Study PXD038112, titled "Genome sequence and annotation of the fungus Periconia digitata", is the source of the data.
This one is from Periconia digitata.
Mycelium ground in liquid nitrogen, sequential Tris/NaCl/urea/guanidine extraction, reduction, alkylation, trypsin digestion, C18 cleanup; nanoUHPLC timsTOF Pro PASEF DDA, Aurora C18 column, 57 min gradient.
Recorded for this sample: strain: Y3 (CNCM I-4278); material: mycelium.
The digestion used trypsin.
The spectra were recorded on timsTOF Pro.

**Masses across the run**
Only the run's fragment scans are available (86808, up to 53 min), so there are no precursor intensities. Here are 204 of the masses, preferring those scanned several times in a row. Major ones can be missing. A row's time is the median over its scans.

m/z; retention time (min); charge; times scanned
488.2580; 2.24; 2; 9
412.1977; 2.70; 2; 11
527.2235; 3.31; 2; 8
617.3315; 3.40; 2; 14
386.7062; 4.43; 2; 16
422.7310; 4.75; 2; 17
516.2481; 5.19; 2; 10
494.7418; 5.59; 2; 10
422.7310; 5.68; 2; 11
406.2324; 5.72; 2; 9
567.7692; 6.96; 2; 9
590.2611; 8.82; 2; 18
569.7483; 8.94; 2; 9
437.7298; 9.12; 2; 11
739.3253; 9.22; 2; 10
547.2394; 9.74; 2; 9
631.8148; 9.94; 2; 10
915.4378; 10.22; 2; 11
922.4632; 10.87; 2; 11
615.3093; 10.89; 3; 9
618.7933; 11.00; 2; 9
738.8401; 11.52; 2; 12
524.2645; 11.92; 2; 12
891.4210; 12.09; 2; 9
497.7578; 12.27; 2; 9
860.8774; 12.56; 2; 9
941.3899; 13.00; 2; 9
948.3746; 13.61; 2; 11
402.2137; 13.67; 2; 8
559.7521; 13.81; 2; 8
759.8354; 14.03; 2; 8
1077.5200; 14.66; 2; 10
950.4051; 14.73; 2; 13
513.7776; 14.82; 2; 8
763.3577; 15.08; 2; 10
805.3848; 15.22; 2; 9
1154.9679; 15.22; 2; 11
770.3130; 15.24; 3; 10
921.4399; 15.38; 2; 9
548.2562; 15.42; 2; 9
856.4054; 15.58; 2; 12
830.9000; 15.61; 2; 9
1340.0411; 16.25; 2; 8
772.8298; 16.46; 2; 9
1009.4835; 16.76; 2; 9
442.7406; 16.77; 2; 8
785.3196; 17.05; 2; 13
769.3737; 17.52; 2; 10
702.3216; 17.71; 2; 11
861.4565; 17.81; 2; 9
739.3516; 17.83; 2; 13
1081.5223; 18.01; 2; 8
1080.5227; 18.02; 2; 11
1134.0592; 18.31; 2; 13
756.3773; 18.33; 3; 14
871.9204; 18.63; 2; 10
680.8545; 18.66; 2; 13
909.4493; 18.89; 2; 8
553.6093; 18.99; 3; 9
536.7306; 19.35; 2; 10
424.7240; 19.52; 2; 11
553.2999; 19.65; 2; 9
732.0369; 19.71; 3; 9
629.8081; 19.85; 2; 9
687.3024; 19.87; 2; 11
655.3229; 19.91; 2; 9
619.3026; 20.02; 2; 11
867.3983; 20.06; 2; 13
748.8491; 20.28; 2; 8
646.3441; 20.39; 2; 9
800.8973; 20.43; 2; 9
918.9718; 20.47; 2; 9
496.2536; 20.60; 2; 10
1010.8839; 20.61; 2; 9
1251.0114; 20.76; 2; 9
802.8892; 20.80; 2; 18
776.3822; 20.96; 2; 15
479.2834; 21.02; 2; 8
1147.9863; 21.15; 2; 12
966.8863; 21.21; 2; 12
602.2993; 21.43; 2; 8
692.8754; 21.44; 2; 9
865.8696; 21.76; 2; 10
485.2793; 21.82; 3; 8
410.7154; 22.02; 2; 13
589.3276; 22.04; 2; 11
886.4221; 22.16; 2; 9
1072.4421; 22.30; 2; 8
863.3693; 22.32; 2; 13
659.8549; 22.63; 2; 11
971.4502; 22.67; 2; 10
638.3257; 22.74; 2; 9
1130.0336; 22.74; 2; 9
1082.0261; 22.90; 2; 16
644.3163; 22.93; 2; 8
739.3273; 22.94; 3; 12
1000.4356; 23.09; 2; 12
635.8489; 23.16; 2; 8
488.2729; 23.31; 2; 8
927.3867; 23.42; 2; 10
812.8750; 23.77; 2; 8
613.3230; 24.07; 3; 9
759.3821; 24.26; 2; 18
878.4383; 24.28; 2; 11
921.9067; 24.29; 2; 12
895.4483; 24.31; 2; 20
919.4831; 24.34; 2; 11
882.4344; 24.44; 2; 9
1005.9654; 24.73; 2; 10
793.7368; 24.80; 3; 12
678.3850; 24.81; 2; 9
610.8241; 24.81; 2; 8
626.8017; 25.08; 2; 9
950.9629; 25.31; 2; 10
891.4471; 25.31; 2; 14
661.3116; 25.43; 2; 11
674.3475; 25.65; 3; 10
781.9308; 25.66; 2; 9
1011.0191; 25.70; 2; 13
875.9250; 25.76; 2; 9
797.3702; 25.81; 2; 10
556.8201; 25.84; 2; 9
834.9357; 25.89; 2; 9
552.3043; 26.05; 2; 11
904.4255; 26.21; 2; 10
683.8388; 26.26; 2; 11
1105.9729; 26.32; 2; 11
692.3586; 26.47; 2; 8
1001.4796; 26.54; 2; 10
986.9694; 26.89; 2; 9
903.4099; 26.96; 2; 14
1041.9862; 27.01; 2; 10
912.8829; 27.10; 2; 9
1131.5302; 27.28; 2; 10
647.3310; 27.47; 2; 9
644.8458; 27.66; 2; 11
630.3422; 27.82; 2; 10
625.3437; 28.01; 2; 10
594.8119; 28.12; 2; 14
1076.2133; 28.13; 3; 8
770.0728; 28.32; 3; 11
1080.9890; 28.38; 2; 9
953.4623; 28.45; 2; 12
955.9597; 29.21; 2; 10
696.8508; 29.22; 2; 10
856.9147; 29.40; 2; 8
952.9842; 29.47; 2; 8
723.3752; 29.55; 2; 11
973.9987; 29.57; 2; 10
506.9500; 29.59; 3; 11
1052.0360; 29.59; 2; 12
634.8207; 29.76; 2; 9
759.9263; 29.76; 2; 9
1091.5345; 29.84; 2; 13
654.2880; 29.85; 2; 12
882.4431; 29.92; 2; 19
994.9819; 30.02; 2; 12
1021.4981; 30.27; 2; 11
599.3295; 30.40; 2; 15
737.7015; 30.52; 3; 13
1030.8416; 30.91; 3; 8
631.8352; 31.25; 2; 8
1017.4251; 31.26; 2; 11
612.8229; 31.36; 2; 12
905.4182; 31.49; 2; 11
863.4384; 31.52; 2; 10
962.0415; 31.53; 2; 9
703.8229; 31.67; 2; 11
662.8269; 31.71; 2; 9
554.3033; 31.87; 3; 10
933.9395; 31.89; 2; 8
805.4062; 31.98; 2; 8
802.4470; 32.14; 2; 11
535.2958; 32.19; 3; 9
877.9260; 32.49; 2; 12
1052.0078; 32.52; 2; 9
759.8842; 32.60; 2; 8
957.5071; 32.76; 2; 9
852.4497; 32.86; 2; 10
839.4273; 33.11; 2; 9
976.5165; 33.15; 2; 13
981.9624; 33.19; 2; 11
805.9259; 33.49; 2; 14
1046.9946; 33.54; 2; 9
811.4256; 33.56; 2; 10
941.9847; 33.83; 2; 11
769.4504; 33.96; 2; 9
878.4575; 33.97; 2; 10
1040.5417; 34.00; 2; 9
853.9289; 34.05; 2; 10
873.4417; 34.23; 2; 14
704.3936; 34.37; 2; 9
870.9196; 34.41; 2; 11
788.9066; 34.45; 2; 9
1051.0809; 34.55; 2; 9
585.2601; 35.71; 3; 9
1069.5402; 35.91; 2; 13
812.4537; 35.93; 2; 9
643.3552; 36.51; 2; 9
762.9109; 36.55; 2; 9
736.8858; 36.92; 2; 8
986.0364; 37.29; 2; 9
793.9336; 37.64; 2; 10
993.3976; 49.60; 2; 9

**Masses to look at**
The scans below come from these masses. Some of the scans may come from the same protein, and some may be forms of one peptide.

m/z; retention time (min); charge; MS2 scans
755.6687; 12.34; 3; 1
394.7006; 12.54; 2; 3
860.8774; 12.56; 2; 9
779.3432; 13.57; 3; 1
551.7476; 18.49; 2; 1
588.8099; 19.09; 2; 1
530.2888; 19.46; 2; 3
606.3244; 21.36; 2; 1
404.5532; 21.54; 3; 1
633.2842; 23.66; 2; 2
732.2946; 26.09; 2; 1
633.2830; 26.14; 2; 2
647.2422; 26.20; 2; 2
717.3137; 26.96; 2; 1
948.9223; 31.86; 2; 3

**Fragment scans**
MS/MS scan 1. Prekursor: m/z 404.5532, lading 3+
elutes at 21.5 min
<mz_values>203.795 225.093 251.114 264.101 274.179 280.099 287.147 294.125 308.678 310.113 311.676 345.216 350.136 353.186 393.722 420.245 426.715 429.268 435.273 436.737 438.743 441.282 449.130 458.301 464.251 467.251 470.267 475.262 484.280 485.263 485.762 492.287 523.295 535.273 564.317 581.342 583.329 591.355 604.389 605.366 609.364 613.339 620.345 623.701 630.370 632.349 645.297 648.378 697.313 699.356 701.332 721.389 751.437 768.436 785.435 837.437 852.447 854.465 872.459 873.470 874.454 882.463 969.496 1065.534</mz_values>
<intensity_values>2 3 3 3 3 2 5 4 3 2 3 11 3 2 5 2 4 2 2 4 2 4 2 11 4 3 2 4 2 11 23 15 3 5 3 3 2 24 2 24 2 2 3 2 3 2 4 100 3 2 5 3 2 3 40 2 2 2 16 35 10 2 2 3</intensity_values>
Likeliest peptide: EIPSHGVGIFR - secure, 99%
Peak labels: y6 at 648.378, y7 at 785.435, y5 at 591.355, y8 at 872.459, y4 at 492.287, y9^2+ at 485.263, y4-NH3 at 475.262, y8^2+ at 436.737, y8-H2O at 854.465, y3 at 435.273

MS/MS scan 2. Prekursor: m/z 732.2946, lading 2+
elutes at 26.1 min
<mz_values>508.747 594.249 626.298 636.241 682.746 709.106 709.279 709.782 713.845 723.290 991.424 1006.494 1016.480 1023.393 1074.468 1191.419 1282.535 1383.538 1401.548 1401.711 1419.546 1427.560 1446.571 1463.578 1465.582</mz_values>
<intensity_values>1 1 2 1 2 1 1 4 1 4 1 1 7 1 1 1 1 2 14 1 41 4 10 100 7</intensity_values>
Likeliest peptide: no peptide assigned

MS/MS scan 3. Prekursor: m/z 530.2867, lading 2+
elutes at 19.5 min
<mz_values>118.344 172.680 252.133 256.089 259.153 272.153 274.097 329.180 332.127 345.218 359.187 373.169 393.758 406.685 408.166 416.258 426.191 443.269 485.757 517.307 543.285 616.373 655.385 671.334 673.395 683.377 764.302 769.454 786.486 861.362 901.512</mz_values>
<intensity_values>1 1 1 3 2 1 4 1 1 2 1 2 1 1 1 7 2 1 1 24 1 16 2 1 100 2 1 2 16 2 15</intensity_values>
Likeliest peptide: ASDIGVTAIGR - secure, 99%
Peak labels: y7 at 673.395, y5 at 517.307, y8 at 786.486, y6 at 616.373, y9 at 901.512, y4 at 416.258, b3 at 274.097, b3-H2O at 256.089, y8-NH3 at 769.454, y7-H2O at 655.385, b5-H2O at 426.191, y5^2+ at 259.153, y3 at 345.218, int(SDIG) at 373.169, b6 at 543.285, int(GVTA) at 329.180

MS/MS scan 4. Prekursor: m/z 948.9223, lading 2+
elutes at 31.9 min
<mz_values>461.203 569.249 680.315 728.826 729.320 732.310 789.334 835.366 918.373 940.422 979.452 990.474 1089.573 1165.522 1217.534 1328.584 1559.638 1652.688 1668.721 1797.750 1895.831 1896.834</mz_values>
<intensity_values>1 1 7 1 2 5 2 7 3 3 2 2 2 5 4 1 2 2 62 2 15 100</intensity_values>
Likeliest peptide: VEPDQYGEGEISMWTR - secure, 99%
Peak labels: parent at 1896.834, y14 at 1668.721, y5 at 680.315, y10 at 1165.522, b6 at 732.310, b11 at 1217.534, parent-NH3^2+ at 940.422, b8 at 918.373, y8 at 979.452, y15 at 1797.750, b7 at 789.334, int(EISM) at 461.203, y11 at 1328.584, b5 at 569.249, y12^2+ at 728.826

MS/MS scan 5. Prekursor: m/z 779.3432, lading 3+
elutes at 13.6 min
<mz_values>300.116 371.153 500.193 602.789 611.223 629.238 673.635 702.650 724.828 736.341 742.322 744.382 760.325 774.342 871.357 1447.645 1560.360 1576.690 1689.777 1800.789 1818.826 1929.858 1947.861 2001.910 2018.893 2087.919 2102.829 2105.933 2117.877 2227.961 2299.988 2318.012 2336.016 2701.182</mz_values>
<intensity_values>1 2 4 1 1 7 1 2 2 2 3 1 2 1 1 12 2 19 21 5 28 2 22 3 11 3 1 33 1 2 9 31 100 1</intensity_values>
Likeliest peptide: ETSAEELENENEAQKDEATKA - probable, 90%
Peak labels: parent at 2336.016, y19 at 2105.933, y16 at 1818.826, y17 at 1947.861, y15 at 1689.777, y14 at 1576.690, y13 at 1447.645, y18 at 2018.893, b6-H2O at 629.238, y16-H2O at 1800.789, b5-H2O at 500.193, b7-H2O at 742.322, y19-H2O at 2087.919, y17-H2O at 1929.858, b4-H2O at 371.153, y19^3+ at 702.650, b7 at 760.325, b8-H2O at 871.357, y7-H2O at 744.382, y18^3+ at 673.635, b3-H2O at 300.116, y11^2+ at 602.789

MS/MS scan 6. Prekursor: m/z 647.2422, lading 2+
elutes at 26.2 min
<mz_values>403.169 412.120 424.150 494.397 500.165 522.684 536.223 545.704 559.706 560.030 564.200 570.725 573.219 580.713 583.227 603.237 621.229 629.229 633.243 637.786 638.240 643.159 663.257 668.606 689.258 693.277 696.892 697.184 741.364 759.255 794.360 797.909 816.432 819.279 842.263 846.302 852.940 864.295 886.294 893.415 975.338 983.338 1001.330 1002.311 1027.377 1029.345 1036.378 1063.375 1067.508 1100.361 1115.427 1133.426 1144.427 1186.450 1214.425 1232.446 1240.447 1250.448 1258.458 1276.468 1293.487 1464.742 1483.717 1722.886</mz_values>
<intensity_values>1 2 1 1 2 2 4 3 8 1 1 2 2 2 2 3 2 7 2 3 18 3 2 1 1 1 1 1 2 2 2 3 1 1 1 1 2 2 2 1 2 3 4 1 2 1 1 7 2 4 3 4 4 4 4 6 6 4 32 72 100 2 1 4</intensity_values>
Likeliest peptide: no peptide assigned

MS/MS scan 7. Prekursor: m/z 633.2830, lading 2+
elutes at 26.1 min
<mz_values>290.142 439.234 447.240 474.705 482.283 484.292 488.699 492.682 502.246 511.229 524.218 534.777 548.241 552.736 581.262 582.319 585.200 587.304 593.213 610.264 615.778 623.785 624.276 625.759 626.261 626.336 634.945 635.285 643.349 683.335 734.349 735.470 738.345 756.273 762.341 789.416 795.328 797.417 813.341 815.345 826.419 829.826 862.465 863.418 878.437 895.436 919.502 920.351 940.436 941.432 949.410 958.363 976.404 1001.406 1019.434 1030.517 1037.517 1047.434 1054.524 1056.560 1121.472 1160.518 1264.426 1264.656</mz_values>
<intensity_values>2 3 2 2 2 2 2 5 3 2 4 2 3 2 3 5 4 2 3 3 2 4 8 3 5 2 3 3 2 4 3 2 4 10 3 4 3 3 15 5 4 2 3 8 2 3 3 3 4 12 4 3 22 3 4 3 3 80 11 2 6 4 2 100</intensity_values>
Likeliest peptide: KYFDSGDYALS - probable, 95%
Peak labels: b9 at 1047.434, b8 at 976.404, b7 at 813.341, parent-H2O^2+ at 624.276, b9^2+ at 524.218, b10 at 1160.518, a9 at 1019.434, b3 at 439.234, b7-H2O at 795.328, b8^2+ at 488.699

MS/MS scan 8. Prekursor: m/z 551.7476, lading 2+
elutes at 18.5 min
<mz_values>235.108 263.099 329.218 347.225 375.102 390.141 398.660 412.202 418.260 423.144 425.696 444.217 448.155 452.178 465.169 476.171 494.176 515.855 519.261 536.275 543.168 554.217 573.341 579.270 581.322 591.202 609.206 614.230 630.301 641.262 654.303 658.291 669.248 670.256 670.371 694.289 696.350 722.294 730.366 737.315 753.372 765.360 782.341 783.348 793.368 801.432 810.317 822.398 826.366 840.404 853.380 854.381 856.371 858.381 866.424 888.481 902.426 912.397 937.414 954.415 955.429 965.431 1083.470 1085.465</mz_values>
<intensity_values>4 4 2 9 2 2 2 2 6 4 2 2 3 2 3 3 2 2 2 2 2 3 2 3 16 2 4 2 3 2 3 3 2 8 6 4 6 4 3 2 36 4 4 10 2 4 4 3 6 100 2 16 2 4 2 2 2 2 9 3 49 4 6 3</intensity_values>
Likeliest peptide: FDSGDYALSK - secure, 99%
Peak labels: y8 at 840.404, y9 at 955.429, y7 at 753.372, y5 at 581.322, y3 at 347.225, y9-H2O at 937.414, y6 at 696.350, y4 at 418.260, b2 at 263.099, int(SGDY) at 423.144, a2 at 235.108, y8-H2O at 822.398, y3-H2O at 329.218

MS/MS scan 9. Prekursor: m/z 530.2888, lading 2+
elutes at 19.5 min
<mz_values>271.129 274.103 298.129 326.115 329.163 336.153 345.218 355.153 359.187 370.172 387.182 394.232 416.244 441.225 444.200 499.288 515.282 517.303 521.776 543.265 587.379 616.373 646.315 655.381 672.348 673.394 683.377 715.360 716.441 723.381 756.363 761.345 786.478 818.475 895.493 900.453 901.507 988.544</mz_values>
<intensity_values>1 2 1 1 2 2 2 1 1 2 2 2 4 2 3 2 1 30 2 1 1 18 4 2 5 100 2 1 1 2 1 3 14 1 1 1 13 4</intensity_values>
The same precursor as scan 3 and at about the same time. Recurring here: that scan's b3, y3, y5, y6, y7, y8 and y9.
Likeliest peptide: ASDIGVTAIGR - secure, 99%
Peak labels: y7 at 673.394, y5 at 517.303, y6 at 616.373, y8 at 786.478, y9 at 901.507, y10 at 988.544, b5 at 444.200, y7-H2O at 655.381, b3 at 274.103, y5-H2O at 499.288, b4 at 387.182, parent-NH3^2+ at 521.776, y3 at 345.218, a4 at 359.187, b6 at 543.265, b8 at 715.360, a6 at 515.282

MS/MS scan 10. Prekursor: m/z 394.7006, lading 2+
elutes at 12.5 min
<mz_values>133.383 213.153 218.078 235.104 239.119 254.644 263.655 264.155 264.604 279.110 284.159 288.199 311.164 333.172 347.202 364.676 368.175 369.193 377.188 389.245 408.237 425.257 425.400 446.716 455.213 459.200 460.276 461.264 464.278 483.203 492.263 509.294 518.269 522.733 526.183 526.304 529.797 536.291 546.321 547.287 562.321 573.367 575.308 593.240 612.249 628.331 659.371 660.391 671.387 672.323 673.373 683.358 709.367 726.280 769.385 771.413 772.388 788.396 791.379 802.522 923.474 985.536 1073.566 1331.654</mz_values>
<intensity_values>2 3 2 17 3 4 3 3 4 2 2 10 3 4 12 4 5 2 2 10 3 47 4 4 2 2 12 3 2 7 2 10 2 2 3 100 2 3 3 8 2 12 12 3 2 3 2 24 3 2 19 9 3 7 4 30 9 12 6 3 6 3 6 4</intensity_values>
Likeliest peptide: no confident match

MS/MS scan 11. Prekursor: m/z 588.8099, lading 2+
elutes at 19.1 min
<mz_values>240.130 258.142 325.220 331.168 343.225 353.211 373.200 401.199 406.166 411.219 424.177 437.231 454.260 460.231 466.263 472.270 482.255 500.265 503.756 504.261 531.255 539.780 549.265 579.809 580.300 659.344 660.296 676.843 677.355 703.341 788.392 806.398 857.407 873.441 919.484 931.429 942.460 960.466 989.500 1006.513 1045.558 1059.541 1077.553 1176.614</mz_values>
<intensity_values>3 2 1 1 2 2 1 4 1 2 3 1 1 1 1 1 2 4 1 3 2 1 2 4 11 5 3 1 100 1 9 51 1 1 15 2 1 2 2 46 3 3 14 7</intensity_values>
Likeliest peptide: VASIEPGGTFAK - secure, 99%
Peak labels: y7 at 677.355, y8 at 806.398, y10 at 1006.513, y9 at 919.484, y11 at 1077.553, y6 at 580.300, y8-H2O at 788.392, parent at 1176.614, y7-H2O at 659.344, parent-H2O^2+ at 579.809, b5 at 500.265, int(ASIE) at 401.199, b3-H2O at 240.130, y11-H2O at 1059.541, y10-NH3 at 989.500, int(PGGTFA) at 531.255, b3 at 258.142, b4-H2O at 353.211, b5-H2O at 482.255, a5 at 472.270, y10^2+ at 503.756, y4 at 466.263

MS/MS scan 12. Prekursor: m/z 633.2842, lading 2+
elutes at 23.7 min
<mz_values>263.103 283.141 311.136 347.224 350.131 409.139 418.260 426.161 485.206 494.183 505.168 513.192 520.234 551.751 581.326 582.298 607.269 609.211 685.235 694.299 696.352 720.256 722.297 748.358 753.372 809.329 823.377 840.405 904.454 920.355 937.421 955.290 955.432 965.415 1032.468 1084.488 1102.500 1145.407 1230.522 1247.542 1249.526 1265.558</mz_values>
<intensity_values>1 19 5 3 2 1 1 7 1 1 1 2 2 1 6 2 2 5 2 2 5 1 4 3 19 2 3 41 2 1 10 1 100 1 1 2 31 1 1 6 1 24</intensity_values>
Compared with scan 8, the neutral mass is about 163.07 Da heavier. The peaks in common include that scan's y3, y4, y5, y6, y7, y8 and y9. Shifted by that mass: scan 8's b2 to 426.161 (b3 here).
Likeliest peptide: YFDSGDYALSK - secure, 99%
Peak labels: y9 at 955.432, y8 at 840.405, y10 at 1102.500, parent at 1265.558, y7 at 753.372, a2 at 283.141, y9-H2O at 937.421, b3 at 426.161, y5 at 581.326, y6 at 696.352, b2 at 311.136, y3 at 347.224, y8-NH3 at 823.377, y10-H2O at 1084.488, int(FDS) at 350.131, b6 at 685.235, b4 at 513.192, y4 at 418.260, y10^2+ at 551.751

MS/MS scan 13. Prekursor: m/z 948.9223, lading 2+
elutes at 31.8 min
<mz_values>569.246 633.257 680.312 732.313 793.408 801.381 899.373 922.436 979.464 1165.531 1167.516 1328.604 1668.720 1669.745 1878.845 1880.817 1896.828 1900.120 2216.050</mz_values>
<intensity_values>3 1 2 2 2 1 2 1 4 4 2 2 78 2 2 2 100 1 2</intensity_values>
Same precursor as scan 4 and at about the same time. Recurring here: that scan's b5, b6, y5, y8, y10, y11 and y14.
Likeliest peptide: VEPDQYGEGEISMWTR - probable, 90%
Peak labels: parent at 1896.828, y14 at 1668.720, y8 at 979.464, y10 at 1165.531, b5 at 569.246, b6 at 732.313, y15^2+ at 899.373, y5 at 680.312, y6 at 793.408, y11 at 1328.604, y7 at 922.436

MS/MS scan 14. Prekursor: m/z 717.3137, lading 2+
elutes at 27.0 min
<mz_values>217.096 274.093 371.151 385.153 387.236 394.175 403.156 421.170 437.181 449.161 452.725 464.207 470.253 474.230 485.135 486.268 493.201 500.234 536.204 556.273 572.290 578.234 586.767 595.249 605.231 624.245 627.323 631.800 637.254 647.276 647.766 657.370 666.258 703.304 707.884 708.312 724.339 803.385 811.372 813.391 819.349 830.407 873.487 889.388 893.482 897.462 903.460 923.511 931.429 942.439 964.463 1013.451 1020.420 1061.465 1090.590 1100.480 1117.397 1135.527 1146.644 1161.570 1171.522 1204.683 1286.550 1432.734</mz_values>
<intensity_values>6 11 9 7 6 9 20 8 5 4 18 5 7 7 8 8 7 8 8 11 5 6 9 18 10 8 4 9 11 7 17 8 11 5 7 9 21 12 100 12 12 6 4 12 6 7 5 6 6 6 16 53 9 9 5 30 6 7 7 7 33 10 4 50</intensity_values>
Likeliest peptide: FN(deam)ASAMSYDEGIK - secure, 98%
Peak labels: y7 at 811.372, y9 at 1013.451, y11 at 1171.522, y10 at 1100.480, y6 at 724.339, b4-H2O at 403.156, b6-H2O at 605.231, parent-H2O^2+ at 708.312, b4 at 421.170, y8 at 942.439, b10 at 1117.397, y12 at 1286.550

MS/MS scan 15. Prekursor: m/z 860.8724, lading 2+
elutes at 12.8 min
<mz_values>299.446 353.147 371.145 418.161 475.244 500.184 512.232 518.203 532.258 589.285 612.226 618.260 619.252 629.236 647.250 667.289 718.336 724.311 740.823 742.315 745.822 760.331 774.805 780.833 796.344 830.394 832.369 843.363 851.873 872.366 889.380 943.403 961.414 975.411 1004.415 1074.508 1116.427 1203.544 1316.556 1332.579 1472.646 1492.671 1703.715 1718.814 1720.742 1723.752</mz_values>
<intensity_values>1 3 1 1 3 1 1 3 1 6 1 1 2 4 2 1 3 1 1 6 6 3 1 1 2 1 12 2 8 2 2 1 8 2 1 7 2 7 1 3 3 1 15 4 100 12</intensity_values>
Compared with scan 5, the neutral mass is about 615.28 Da lighter. Recurring here: scan 5's b7. Moved by the same mass: that scan's y13 to 832.369 (y7 here), y14 to 961.414 (y8 here), y15 to 1074.508 (y9 here), y16 to 1203.544 (y10 here), y17 to 1332.579 (y11 here).
Likeliest peptide: ETSAEELENENEAQK - secure, 99%
Peak labels: parent at 1720.742, y7 at 832.369, y8 at 961.414, parent-H2O^2+ at 851.873, y10 at 1203.544, y9 at 1074.508, y13^2+ at 745.822, b7-H2O at 742.315, y5 at 589.285, b6-H2O at 629.236, y13-H2O at 1472.646, y11 at 1332.579, y4 at 475.244, b7 at 760.331, b5 at 518.203, y6 at 718.336, b8 at 889.380, y14^2+ at 796.344, b6 at 647.250, a6 at 619.252, y8-H2O at 943.403

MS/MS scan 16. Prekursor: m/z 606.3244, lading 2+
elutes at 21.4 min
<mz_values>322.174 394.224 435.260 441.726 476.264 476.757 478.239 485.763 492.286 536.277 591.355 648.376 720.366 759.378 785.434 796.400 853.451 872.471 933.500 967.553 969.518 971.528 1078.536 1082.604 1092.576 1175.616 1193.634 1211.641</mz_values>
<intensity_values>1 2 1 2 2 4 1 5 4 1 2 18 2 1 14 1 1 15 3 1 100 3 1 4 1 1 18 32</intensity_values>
The same neutral mass as scan 1, in a different charge state and at about the same time. The peaks in common include that scan's y4, y5, y6, y7 and y8.
Likeliest peptide: EIPSHGVGIFR - secure, 99%
Peak labels: y9 at 969.518, parent at 1211.641, y6 at 648.376, y8 at 872.471, y7 at 785.434, y10 at 1082.604, y4 at 492.286, y9-NH3^2+ at 476.757, y5 at 591.355, b7 at 720.366, y9-H2O^2+ at 476.264, b8-H2O at 759.378, int(PSHGV) at 478.239, b3-H2O at 322.174, y3 at 435.260

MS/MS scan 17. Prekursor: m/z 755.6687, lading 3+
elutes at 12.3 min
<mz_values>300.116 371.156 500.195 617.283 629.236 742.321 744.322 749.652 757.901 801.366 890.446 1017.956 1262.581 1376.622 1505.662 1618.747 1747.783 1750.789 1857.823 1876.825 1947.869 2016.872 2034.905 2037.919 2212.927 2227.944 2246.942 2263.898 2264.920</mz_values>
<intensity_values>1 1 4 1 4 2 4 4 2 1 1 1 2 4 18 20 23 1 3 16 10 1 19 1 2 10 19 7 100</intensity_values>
Compared with scan 5, this peptide measures about 71.02 Da lighter. Moved by the same mass: that scan's y13 to 1376.622 (y12 here), y14 to 1505.662 (y13 here), y15 to 1618.747 (y14 here), y16 to 1747.783 (y15 here), y17 to 1876.825 (y16 here).
Likeliest peptide: ETSAEELENENEAQKDEATK - probable, 90%
Peak labels: y15 at 1747.783, y14 at 1618.747, y18 at 2034.905, y13 at 1505.662, y16 at 1876.825, y17 at 1947.869, b5-H2O at 500.195, y12 at 1376.622, b6-H2O at 629.236, y13-H2O^2+ at 744.322, b7-H2O at 742.321, y11 at 1262.581, y18-H2O at 2016.872, y18^2+ at 1017.956, y8 at 890.446, b4-H2O at 371.156, y14-NH3^2+ at 801.366, b3-H2O at 300.116

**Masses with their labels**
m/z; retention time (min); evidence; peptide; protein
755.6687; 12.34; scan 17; ETSAEELENENEAQKDEATK; mRNA stability protein (A0A9W4XS77)
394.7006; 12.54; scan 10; unassigned; -
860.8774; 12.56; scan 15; ETSAEELENENEAQK; mRNA stability protein (A0A9W4XS77)
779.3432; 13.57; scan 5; ETSAEELENENEAQKDEATKA; mRNA stability protein (A0A9W4XS77)
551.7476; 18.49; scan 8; FDSGDYALSK; mRNA stability protein (A0A9W4XS77)
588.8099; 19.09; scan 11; VASIEPGGTFAK; Alpha-galactosidase (A0A9W4UPK4)
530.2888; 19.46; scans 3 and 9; ASDIGVTAIGR; mRNA stability protein (A0A9W4XS77)
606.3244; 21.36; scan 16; EIPSHGVGIFR; Alpha-galactosidase (A0A9W4UPK4)
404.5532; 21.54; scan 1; EIPSHGVGIFR; Alpha-galactosidase (A0A9W4UPK4)
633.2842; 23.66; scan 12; YFDSGDYALSK; mRNA stability protein (A0A9W4XS77)
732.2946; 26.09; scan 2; unassigned; -
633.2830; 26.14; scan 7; KYFDSGDYALS; mRNA stability protein (A0A9W4XS77)
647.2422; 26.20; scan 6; unassigned; -
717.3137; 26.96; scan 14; FN(deam)ASAMSYDEGIK; Alpha-galactosidase (A0A9W4UPK4)
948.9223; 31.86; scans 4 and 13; VEPDQYGEGEISMWTR; Alpha-galactosidase (A0A9W4UPK4)

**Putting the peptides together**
- Scans 1, 4, 11, 13, 14 and 16: 4 peptides of Alpha-galactosidase (PDIGIT_LOCUS11921, A0A9W4UPK4). These scans cover residues 335-350, 424-436 and 447-469 of its 474 residues.
- Scans 3, 5, 7, 8, 9, 12, 15 and 17: 7 peptides of mRNA stability protein (PDIGIT_LOCUS11854, A0A9W4XS77). These scans cover residues 43-54, 58-68 and 122-142 of its 142 residues.